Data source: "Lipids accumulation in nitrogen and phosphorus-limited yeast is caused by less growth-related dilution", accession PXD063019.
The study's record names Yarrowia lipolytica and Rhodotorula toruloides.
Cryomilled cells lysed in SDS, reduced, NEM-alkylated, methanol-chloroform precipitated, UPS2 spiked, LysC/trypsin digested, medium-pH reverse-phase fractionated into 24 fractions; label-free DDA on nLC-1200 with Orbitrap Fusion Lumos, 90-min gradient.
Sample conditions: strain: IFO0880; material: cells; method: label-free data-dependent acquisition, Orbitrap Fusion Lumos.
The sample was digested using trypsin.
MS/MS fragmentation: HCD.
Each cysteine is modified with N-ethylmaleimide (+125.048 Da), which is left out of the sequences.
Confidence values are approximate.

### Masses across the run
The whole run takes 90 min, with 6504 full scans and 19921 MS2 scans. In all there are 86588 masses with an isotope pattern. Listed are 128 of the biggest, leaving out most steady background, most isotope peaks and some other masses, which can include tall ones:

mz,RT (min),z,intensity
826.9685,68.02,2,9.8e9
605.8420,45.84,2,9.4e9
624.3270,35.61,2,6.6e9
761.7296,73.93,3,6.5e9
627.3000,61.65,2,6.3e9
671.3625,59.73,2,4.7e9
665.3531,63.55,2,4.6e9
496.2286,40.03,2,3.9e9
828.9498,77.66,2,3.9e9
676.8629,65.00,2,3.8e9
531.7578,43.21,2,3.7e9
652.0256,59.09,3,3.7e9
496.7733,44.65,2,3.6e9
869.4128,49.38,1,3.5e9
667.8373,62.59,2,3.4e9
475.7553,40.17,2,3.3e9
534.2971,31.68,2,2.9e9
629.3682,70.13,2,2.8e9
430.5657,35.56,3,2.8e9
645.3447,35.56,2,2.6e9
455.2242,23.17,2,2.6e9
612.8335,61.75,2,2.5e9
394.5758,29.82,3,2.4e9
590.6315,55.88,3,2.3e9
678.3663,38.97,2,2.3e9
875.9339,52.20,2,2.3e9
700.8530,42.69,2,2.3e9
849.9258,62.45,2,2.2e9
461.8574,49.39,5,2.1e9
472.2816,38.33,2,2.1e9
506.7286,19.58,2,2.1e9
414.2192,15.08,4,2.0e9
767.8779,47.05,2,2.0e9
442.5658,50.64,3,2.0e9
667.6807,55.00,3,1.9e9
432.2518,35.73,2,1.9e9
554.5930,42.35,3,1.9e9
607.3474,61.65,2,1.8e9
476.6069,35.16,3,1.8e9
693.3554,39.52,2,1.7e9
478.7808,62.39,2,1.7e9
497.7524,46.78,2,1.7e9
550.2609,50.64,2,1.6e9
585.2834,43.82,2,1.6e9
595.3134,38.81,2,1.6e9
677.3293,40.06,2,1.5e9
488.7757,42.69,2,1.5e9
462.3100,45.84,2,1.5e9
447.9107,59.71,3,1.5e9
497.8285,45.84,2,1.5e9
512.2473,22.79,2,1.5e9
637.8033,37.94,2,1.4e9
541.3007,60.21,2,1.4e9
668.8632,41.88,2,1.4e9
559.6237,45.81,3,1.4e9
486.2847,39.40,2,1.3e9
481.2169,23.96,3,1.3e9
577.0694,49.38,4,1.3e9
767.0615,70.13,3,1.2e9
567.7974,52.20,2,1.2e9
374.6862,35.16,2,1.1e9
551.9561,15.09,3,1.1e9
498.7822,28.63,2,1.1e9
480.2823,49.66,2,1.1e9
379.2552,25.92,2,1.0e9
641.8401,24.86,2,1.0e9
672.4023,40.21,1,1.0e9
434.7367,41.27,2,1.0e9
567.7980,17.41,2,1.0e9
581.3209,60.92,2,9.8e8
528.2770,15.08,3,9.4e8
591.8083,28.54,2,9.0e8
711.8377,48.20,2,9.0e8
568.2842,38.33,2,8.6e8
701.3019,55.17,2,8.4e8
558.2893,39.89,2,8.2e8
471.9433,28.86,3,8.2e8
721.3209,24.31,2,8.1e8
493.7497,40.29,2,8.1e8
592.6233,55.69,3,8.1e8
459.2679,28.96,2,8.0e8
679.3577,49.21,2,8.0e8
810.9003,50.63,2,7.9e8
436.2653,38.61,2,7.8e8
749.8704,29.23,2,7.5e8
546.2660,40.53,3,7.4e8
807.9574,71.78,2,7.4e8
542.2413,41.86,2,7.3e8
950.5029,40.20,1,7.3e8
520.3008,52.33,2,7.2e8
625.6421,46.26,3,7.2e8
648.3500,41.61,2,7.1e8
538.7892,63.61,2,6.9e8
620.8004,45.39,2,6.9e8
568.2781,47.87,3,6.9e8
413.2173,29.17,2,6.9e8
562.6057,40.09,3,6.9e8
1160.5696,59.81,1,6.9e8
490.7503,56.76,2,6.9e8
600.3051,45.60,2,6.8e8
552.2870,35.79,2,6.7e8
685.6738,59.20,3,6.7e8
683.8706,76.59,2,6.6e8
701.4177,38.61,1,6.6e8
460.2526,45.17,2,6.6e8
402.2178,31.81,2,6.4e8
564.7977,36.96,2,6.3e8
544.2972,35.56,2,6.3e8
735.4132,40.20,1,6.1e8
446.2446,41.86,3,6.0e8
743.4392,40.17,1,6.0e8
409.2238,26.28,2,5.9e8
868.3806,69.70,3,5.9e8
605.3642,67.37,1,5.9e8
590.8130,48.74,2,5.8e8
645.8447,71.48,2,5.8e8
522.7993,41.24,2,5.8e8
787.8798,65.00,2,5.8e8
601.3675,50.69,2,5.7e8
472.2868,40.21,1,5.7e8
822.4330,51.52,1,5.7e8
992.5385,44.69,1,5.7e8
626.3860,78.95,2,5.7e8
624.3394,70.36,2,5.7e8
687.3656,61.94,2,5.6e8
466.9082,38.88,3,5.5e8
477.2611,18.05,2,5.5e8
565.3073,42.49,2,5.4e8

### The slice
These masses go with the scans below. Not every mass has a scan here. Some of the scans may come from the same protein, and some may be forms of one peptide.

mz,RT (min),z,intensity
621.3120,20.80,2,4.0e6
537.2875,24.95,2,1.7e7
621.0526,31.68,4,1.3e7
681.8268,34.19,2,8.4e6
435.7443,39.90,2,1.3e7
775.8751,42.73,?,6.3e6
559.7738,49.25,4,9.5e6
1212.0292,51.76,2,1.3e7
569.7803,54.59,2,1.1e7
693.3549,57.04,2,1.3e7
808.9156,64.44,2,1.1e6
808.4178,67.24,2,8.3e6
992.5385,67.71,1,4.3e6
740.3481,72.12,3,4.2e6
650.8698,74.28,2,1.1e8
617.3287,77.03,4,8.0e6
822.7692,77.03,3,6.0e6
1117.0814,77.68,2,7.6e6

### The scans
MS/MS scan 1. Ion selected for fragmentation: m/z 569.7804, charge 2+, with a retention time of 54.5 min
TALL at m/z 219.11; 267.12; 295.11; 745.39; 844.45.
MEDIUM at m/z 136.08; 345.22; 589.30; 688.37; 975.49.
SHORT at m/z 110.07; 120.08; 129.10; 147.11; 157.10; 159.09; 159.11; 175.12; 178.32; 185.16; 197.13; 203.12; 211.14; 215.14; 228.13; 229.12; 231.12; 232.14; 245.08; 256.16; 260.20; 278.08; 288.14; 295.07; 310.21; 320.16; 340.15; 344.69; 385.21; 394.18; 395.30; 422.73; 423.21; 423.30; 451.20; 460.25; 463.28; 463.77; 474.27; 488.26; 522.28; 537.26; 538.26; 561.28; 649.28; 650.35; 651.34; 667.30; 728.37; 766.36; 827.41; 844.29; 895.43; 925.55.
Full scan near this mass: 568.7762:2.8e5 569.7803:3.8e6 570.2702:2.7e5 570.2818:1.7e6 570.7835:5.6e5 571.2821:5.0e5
Ranking:
#1 YMVGVEDLGR [99%]
Protein: DNA damage-binding protein 1 (AAT19DRAFT_10951, A0A2S9ZYH5)
Ion assignments: 129.10 VG-CO internal | 136.08 immonium Y | 157.10 VG internal | 175.12 y1 | 203.12 MV-CO internal | 229.12 VE internal | 231.12 MV internal | 232.14 y2 | 245.08 ED internal | 267.12 a2 | 288.14 MVG internal | 295.11 b2 | 344.69 y6^2 | 345.22 y3 | 385.21 VGVE internal | 394.18 b3 | 422.73 y8^2 | 451.20 b4 | 460.25 y4 | 561.28 precursor-NH3^2 | 589.30 y5 | 688.37 y6 | 745.39 y7 | 844.45 y8 | 975.49 y9

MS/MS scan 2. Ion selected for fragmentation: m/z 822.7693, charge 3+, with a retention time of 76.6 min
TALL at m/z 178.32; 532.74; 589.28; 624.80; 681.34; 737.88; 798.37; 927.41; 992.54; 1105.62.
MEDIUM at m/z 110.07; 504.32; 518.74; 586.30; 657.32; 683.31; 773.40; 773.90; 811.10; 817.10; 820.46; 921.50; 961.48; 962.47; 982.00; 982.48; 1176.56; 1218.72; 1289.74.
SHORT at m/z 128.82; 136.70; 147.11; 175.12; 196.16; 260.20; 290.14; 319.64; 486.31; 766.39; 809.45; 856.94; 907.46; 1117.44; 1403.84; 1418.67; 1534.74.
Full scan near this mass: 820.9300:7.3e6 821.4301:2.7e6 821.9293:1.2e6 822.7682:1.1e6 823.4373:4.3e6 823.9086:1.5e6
Ranking:
#1 NRDTVPDEHLALLATTTNPFLK [99%]
Protein: Myosin 5 (FGENESH: predicted gene_17.57, A0A0K3CQS6)
Ion assignments: 110.07 immonium H | 147.11 y1 | 260.20 y2 | 486.31 y4-H2O | 504.32 y4 | 532.74 b9^2 | 586.30 b5 | 589.28 b10^2 | 624.80 b11^2 | 681.34 b12^2 | 737.88 b13^2 | 773.40 b14^2 | 773.90 b14^2 13C | 798.37 b7 | 817.10 precursor-NH3^3 | 820.46 y7 | 921.50 y8 | 927.41 b8 | 982.00 b18^2 | 992.54 y9 | 1105.62 y10 | 1218.72 y11 | 1289.74 y12

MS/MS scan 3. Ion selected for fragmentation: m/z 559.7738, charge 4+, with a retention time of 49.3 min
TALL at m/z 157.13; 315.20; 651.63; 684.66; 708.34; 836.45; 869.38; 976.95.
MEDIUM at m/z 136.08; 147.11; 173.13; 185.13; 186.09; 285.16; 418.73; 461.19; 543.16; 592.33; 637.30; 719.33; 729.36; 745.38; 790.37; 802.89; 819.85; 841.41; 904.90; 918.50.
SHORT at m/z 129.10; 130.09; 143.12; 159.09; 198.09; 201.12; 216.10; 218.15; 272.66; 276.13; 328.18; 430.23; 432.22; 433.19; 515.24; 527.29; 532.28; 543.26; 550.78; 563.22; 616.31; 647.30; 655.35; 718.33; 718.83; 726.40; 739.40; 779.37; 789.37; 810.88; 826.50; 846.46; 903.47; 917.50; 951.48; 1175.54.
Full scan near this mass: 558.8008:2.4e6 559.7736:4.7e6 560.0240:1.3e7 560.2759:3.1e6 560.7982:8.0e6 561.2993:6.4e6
Ranking: none found

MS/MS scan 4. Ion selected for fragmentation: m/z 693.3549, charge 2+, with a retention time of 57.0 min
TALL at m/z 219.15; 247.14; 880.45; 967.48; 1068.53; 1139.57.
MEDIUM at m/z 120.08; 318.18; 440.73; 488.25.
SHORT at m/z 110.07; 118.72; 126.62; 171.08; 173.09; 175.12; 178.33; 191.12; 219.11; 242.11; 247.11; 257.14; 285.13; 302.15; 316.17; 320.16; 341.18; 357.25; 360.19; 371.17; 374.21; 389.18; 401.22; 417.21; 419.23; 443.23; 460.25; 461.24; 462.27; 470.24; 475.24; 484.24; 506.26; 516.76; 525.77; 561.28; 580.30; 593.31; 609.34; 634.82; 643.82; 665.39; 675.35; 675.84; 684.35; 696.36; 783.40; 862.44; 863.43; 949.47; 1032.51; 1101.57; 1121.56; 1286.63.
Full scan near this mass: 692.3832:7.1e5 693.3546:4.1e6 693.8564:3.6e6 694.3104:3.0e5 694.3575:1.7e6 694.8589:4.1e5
Ranking:
#1 VFATSPSSFSSLR [99%]
Protein: 3-hydroxy-3-methylglutaryl coenzyme A reductase (AAT19DRAFT_9574, A0A2T0A2L5)
Ion assignments: 120.08 immonium F | 173.09 AT internal | 175.12 y1 | 191.12 FA-CO internal | 219.11 FA internal | 219.15 a2 | 247.14 b2 | 302.15 FAT-H2O internal | 318.18 b3 | 320.16 FAT internal | 401.22 b4-H2O | 419.23 b4 | 440.73 y8^2 | 462.27 y4 | 475.24 y9-H2O^2 | 484.24 y9^2 | 488.25 b5-H2O | 506.26 b5 | 525.77 y10-H2O^2 | 561.28 y11-H2O^2 | 609.34 y5 | 634.82 y12-H2O^2 | 643.82 y12^2 | 684.35 precursor-H2O^2 | 696.36 y6 | 783.40 y7 | 862.44 y8-H2O | 863.43 y8-NH3 | 880.45 y8 | 949.47 y9-H2O | 967.48 y9 | 1068.53 y10 | 1121.56 y11-H2O | 1139.57 y11 | 1286.63 y12

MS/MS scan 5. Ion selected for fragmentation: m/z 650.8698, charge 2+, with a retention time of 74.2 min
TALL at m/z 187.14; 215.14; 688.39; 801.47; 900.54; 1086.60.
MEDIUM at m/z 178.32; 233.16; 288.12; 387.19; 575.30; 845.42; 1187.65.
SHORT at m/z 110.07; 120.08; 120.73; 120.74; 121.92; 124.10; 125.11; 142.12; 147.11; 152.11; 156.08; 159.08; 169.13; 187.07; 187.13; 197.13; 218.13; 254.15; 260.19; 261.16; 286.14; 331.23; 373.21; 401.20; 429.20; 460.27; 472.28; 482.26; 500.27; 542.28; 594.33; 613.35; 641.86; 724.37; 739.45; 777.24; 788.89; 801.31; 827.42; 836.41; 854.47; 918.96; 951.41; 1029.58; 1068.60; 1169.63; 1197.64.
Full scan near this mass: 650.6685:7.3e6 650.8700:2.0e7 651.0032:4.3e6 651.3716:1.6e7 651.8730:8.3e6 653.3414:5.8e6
Ranking:
#1 LTGEVLLDEALK [99%]
Protein: Golgi phosphoprotein 3 family protein (Rt10032_c10g4354, A0A511KIX2)
Ion assignments: 147.11 y1 | 159.08 TG internal | 187.07 GE internal | 187.14 a2 | 197.13 b2-H2O | 215.14 b2 | 254.15 b3-H2O | 260.19 y2 | 286.14 GEV internal | 288.12 TGE internal | 331.23 y3 | 373.21 a4 | 387.19 TGEV internal | 401.20 b4 | 429.20 LDEA internal | 460.27 y4 | 472.28 a5 | 482.26 b5-H2O | 500.27 b5 | 575.30 y5 | 594.33 y11^2 | 613.35 b6 | 641.86 precursor-H2O^2 | 688.39 y6 | 801.47 y7 | 900.54 y8 | 1029.58 y9 | 1068.60 y10-H2O | 1086.60 y10 | 1169.63 y11-H2O | 1187.65 y11

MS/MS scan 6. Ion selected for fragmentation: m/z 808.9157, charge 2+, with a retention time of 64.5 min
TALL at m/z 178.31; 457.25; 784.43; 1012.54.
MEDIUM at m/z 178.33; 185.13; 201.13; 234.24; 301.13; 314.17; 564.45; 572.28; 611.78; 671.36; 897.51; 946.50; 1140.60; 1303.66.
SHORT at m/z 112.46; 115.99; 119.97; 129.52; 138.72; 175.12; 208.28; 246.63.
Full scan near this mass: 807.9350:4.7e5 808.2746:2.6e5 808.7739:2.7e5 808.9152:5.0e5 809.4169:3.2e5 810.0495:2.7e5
Ranking:
#1 LAEYQDILVDPANR [99%]
Protein: DNA damage-binding protein 1 (AAT19DRAFT_10951, A0A2S9ZYH5)
Ion assignments: 175.12 y1 | 185.13 b2 | 314.17 b3 | 457.25 y4 | 572.28 y5 | 671.36 y6 | 784.43 y7 | 897.51 y8 | 946.50 b8 | 1012.54 y9 | 1140.60 y10 | 1303.66 y11

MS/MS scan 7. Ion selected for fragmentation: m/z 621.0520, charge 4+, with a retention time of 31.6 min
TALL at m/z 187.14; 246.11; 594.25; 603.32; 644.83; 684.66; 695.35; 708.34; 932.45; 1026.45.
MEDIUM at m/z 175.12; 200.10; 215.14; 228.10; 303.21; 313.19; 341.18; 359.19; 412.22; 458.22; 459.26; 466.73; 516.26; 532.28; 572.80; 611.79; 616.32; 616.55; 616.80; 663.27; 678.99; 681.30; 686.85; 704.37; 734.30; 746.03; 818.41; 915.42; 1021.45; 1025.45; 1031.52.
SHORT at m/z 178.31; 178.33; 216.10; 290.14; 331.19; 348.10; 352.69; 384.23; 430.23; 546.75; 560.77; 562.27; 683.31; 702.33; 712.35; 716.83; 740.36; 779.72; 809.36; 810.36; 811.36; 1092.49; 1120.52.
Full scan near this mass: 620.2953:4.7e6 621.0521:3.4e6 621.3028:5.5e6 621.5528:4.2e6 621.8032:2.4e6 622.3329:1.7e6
Ranking: no confident match

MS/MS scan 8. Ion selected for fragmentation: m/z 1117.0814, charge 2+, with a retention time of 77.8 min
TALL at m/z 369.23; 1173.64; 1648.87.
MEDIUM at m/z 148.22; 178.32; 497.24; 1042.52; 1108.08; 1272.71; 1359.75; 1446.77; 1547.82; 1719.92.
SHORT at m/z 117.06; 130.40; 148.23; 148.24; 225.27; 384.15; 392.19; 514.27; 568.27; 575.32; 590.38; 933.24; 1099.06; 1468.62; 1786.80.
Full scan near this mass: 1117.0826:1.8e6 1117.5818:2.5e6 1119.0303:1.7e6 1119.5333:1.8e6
Ranking:
#1 QSANLATTSSVPVFANYIPPR [90%]
Protein: Large ribosomal subunit protein mL45 (FGENESH: predicted gene_3.263, A0A0K3CFH2)
Ion assignments: 369.23 y3 | 384.15 b4-NH3 | 497.24 b5-NH3 | 514.27 b5 | 568.27 b6-NH3 | 1042.52 b11-H2O | 1108.08 precursor-H2O^2 | 1173.64 y10 | 1272.71 y11 | 1359.75 y12 | 1446.77 y13 | 1547.82 y14 | 1648.87 y15 | 1719.92 y16

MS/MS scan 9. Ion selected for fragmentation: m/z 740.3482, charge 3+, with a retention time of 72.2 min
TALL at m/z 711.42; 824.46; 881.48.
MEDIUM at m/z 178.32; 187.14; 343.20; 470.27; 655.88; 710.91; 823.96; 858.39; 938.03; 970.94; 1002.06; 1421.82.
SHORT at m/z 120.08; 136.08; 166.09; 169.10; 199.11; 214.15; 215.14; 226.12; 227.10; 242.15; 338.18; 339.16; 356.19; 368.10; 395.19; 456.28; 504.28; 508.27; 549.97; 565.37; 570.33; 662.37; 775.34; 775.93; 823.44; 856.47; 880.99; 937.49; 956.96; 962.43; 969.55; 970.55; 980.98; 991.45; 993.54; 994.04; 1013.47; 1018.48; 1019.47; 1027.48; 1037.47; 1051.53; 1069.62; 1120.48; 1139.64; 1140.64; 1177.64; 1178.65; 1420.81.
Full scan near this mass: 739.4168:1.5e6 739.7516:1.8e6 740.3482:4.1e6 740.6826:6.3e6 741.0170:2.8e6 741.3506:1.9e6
Ranking:
#1 EEGGRYTPFMNNYRPQLF [90%]
Protein: Elongation factor Tu (FGENESH: predicted gene_8.421, A0A0K3CJK3)
Ion assignments: 120.08 immonium F | 136.08 immonium Y | 166.09 y1 | 504.28 y4 | 775.34 b7-H2O | 823.44 y6 | 858.39 b14^2 | 937.49 y7 | 962.43 b16-NH3^2 | 970.94 b16^2 | 980.98 y16^2 | 1018.48 b17-H2O^2 | 1019.47 b9-H2O | 1027.48 b17^2 | 1037.47 b9 | 1051.53 y8

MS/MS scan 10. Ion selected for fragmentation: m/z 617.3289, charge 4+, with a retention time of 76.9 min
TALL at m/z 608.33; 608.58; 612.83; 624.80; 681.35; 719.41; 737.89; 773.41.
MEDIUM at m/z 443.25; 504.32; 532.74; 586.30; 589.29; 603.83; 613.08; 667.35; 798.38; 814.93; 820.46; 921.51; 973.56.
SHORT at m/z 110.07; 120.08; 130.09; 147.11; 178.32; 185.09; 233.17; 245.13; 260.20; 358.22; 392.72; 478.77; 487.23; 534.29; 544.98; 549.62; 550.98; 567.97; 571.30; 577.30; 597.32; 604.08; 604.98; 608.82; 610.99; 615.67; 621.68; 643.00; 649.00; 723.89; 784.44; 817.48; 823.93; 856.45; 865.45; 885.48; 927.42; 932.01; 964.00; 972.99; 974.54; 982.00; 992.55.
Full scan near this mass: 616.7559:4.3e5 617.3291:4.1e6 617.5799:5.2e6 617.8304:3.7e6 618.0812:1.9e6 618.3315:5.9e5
The same neutral mass as scan 2, in a different charge state and at about the same time. Shared peaks include scan 2's b14^2, b18^2, y1, y2, y4, y7, y8 and y9.
Ranking:
#1 NRDTVPDEHLALLATTTNPFLK [99%]
Protein: Myosin 5 (FGENESH: predicted gene_17.57, A0A0K3CQS6)
Ion assignments: 110.07 immonium H | 120.08 immonium F | 130.09 y1-NH3 | 147.11 y1 | 245.13 PF internal | 260.20 y2 | 358.22 PFL internal | 487.23 b4 | 504.32 y4 | 532.74 b9^2 | 549.62 b15^3 | 586.30 b5 | 589.29 b10^2 | 612.83 precursor-H2O^4 | 613.08 precursor-NH3^4 | 624.80 b11^2 | 681.35 b12^2 | 719.41 y6 | 737.89 b13^2 | 773.41 b14^2 | 798.38 b7 | 814.93 b15-H2O^2 | 820.46 y7 | 823.93 b15^2 | 865.45 b16-H2O^2 | 921.51 y8 | 927.42 b8 | 932.01 y17-H2O^2 | 972.99 b18-H2O^2 | 974.54 y9-H2O | 982.00 b18^2 | 992.55 y9

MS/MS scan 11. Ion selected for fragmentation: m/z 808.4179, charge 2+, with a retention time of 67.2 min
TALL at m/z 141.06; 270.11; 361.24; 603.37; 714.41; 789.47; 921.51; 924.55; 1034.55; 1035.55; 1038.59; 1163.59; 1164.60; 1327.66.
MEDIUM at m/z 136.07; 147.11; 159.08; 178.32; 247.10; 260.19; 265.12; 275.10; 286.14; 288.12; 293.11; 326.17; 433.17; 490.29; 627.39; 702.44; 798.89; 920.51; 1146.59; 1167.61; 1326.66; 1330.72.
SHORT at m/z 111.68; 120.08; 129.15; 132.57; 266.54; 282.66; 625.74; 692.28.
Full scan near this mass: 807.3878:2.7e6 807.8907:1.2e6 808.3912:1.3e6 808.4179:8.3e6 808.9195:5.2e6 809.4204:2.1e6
Ranking:
#1 VADYENPISPEILR [75%]
Protein: Myosin 5 (FGENESH: predicted gene_17.57, A0A0K3CQS6), if the peptide is right
Ion assignments: 136.07 immonium Y | 286.14 b3 | 627.39 y5 | 692.28 b6 | 714.41 y6 | 924.55 y8 | 1038.59 y9 | 1330.72 y11

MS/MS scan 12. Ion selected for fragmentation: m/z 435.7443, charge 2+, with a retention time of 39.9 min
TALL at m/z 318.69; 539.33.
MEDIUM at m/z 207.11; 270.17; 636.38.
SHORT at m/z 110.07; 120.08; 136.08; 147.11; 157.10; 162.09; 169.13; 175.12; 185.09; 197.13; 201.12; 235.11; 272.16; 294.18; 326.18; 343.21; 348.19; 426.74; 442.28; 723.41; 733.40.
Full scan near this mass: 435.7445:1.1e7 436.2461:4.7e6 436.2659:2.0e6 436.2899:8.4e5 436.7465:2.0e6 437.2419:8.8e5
Ranking:
#1 FSPPVPAR [99%]
Protein: 3-hydroxy-3-methylglutaryl coenzyme A reductase (AAT19DRAFT_9574, A0A2T0A2L5)
Ion assignments: 120.08 immonium F | 157.10 SP-CO internal | 169.13 PV-CO internal | 175.12 y1 | 185.09 SP internal | 197.13 PV internal | 207.11 a2 | 235.11 b2 | 270.17 y5^2 | 294.18 PPV internal | 318.69 y6^2 | 326.18 y3-NH3 | 343.21 y3 | 426.74 precursor-H2O^2 | 442.28 y4 | 539.33 y5 | 636.38 y6 | 723.41 y7

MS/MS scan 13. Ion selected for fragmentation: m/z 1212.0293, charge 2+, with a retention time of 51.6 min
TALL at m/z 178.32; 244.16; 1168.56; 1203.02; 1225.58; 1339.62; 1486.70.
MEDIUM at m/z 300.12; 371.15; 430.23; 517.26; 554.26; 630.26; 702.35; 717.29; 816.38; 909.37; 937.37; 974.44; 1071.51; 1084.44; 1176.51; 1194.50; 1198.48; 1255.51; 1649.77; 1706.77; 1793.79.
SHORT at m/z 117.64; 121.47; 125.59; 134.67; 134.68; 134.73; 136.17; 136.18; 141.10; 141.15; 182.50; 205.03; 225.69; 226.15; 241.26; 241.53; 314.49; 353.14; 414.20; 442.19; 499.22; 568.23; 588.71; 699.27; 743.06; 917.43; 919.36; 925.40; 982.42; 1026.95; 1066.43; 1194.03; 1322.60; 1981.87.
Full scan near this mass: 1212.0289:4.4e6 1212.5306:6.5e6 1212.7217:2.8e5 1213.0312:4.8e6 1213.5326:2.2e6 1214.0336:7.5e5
Ranking:
#1 APSDAGMSGYFNGPPGTNNASGEPK [99%]
Protein: BY PROTMAP: gi|472588406|gb|EMS25878.1| cell wall integrity signaling protein [Rhodosporidium toruloides NP11] gi|647396197|emb|CDR38221.1| RHTO0S03e06150g1_1 [Rhodosporidium toruloides] (FGENESH: predicted gene_1.615, A0A0K3C523)
Ion assignments: 141.10 a2 | 226.15 y2-H2O | 244.16 y2 | 300.12 PSD internal | 353.14 b4-H2O | 371.15 b4 | 414.20 a5 | 430.23 y4 | 442.19 b5 | 499.22 b6 | 517.26 y5 | 630.26 b7 | 699.27 b8-H2O | 702.35 y7 | 717.29 b8 | 816.38 y8 | 909.37 a10 | 917.43 y9 | 919.36 b10-H2O | 937.37 b10 | 974.44 y10 | 982.42 y20-H2O^2 | 1026.95 y21^2 | 1066.43 b11-H2O | 1071.51 y11 | 1084.44 b11 | 1168.56 y12 | 1176.51 y24^2 | 1198.48 b12 | 1203.02 precursor-H2O^2 | 1225.58 y13 | 1255.51 b13 | 1322.60 y14-NH3 | 1339.62 y14 | 1486.70 y15 | 1649.77 y16 | 1706.77 y17 | 1793.79 y18 | 1981.87 y20

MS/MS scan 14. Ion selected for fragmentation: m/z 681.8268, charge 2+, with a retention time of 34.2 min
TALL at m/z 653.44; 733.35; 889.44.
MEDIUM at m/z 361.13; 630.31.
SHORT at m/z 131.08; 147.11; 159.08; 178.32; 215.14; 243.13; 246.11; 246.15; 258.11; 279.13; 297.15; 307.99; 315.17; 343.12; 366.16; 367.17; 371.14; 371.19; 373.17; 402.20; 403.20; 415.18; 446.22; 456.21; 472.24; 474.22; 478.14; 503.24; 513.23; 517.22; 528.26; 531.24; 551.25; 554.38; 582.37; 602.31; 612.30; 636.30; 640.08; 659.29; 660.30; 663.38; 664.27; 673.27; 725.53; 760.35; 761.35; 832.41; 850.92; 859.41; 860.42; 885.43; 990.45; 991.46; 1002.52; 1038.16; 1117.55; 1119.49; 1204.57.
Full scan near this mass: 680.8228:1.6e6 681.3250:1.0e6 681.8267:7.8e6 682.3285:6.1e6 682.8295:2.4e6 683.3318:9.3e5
Ranking:
#1 SASDIGVPSSTDAR [99%]
Protein: BY PROTMAP: gi|472587370|gb|EMS24869.1| actin-interacting protein 3 [Rhodosporidium toruloides NP11] gi|647401299|emb|CDR47439.1| RHTO0S14e03708g1_1 [Rhodosporidium toruloides] (FGENESH: predicted gene_2.652, A0A0K3CAE6)
Ion assignments: 131.08 a2 | 159.08 b2 | 246.11 b3 | 246.15 y2 | 343.12 b4-H2O | 361.13 b4 | 367.17 y7^2 | 371.19 VPSS internal | 373.17 SDIG internal | 446.22 a5 | 456.21 b5-H2O | 474.22 b5 | 513.23 b6-H2O | 531.24 b6 | 612.30 b7-H2O | 630.31 b7 | 636.30 y6 | 733.35 y7 | 832.41 y8 | 889.44 y9 | 1002.52 y10 | 1117.55 y11 | 1204.57 y12

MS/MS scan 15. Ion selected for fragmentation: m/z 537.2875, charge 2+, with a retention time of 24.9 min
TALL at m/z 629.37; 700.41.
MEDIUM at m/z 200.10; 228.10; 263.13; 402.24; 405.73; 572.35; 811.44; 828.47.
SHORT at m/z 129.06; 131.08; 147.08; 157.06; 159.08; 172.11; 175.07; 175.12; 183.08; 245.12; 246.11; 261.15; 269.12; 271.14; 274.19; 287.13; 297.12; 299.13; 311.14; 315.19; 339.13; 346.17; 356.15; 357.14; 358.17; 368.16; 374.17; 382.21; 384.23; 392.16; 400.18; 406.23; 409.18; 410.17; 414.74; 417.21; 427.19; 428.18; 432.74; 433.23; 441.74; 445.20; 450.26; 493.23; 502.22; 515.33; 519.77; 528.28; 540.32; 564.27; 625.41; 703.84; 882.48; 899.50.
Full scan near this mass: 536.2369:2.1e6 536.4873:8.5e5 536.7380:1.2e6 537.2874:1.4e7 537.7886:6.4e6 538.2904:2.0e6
Ranking:
#1 SSAQAGGIQVR [99%]
Protein: BY PROTMAP: gi|472587429|gb|EMS24928.1| ribonuclease H-like domain containing protein [Rhodosporidium toruloides NP11] gi|647401361|emb|CDR47541.1| RHTO0S14e05050g1_1 [Rhodosporidium toruloides] (FGENESH: predicted gene_2.706, A0A0K3CEQ5)
Ion assignments: 129.06 AG internal | 131.08 SA-CO internal | 147.08 a2 | 157.06 b2-H2O | 159.08 SA internal | 172.11 AQ-CO internal | 175.07 b2 | 175.12 y1 | 200.10 AQ internal | 228.10 b3-H2O | 246.11 b3 | 269.12 SAQ-H2O internal | 271.14 AQA internal | 274.19 y2 | 287.13 SAQ internal | 315.19 y6^2 | 346.17 a4 | 356.15 b4-H2O | 357.14 b4-NH3 | 358.17 SAQA internal | 374.17 b4 | 384.23 y3-H2O | 402.24 y3 | 406.23 y8-NH3^2 | 414.74 y8^2 | 417.21 a5 | 427.19 b5-H2O | 428.18 b5-NH3 | 441.74 y9-NH3^2 | 445.20 b5 | 450.26 y9^2 | 502.22 b6 | 515.33 y4 | 528.28 precursor-H2O^2 | 572.35 y5 | 629.37 y6 | 700.41 y7 | 811.44 y8-NH3 | 828.47 y8 | 882.48 y9-NH3 | 899.50 y9

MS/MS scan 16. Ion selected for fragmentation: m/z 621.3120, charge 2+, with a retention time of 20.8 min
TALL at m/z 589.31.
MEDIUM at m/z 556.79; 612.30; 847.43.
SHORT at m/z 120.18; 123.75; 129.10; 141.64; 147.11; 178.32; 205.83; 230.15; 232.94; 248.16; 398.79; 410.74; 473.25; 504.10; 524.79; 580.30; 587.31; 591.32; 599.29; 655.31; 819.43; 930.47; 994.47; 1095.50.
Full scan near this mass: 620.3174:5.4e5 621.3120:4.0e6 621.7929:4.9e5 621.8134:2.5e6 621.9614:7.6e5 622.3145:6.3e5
Ranking:
#1 ERVTTPYM[Oxidation]TK [99%]
Protein: RNA polymerase, subunit omega/K/RPB6 (AAT19DRAFT_8421, A0A2T0AH67)
Ion assignments: 129.10 y1-H2O | 147.11 y1 | 230.15 y2-H2O | 248.16 y2 | 556.79 y9^2 | 587.31 b5 | 589.31 precursor-CH4SO^2 | 612.30 precursor-H2O^2 | 655.31 y5 | 819.43 a7 | 847.43 b7 | 930.47 b8-CH4SO | 994.47 b8 | 1095.50 b9

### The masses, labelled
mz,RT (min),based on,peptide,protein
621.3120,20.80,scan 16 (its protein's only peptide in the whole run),ERVTTPYM[Oxidation]TK,"RNA polymerase, subunit omega/K/RPB6 (A0A2T0AH67) (rests on one peptide)"
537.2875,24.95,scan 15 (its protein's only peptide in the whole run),SSAQAGGIQVR,BY PROTMAP: gi|472587429|gb|EMS24928.1| ribonuclease H-like domain containing protein [Rhodosporidium toruloides NP11] gi|647401361|emb|CDR47541.1| RHTO0S14e05050g1_1 [Rhodosporidium toruloides] (A0A0K3CEQ5) (rests on one peptide)
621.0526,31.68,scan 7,unassigned,-
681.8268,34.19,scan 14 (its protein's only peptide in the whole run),SASDIGVPSSTDAR,BY PROTMAP: gi|472587370|gb|EMS24869.1| actin-interacting protein 3 [Rhodosporidium toruloides NP11] gi|647401299|emb|CDR47439.1| RHTO0S14e03708g1_1 [Rhodosporidium toruloides] (A0A0K3CAE6) (rests on one peptide)
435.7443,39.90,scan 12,FSPPVPAR,3-hydroxy-3-methylglutaryl coenzyme A reductase (A0A2T0A2L5)
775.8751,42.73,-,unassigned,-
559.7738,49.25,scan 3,unassigned,-
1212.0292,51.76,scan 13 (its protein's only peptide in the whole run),APSDAGMSGYFNGPPGTNNASGEPK,BY PROTMAP: gi|472588406|gb|EMS25878.1| cell wall integrity signaling protein [Rhodosporidium toruloides NP11] gi|647396197|emb|CDR38221.1| RHTO0S03e06150g1_1 [Rhodosporidium toruloides] (A0A0K3C523) (rests on one peptide)
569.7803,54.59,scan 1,YMVGVEDLGR,DNA damage-binding protein 1 (A0A2S9ZYH5)
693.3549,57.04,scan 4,VFATSPSSFSSLR,3-hydroxy-3-methylglutaryl coenzyme A reductase (A0A2T0A2L5)
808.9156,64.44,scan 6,LAEYQDILVDPANR,DNA damage-binding protein 1 (A0A2S9ZYH5)
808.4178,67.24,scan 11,VADYENPISPEILR (uncertain),"Myosin 5 (A0A0K3CQS6), if the peptide is right"
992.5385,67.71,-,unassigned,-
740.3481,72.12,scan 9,EEGGRYTPFMNNYRPQLF,Elongation factor Tu (A0A0K3CJK3)
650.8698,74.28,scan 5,LTGEVLLDEALK,Golgi phosphoprotein 3 family protein (A0A511KIX2)
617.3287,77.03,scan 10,NRDTVPDEHLALLATTTNPFLK,Myosin 5 (A0A0K3CQS6)
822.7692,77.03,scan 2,NRDTVPDEHLALLATTTNPFLK,Myosin 5 (A0A0K3CQS6)
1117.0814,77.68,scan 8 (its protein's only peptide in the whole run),QSANLATTSSVPVFANYIPPR,Large ribosomal subunit protein mL45 (A0A0K3CFH2) (rests on one peptide)

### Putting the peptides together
- Scans 1 and 6: 2 peptides of DNA damage-binding protein 1 (AAT19DRAFT_10951, A0A2S9ZYH5). These scans cover residues 112-125 and 960-969 of its 1149 residues.
- Scans 4 and 12: 2 peptides of 3-hydroxy-3-methylglutaryl coenzyme A reductase (AAT19DRAFT_9574, A0A2T0A2L5). These scans cover residues 2-14 and 391-398 of its 1313 residues.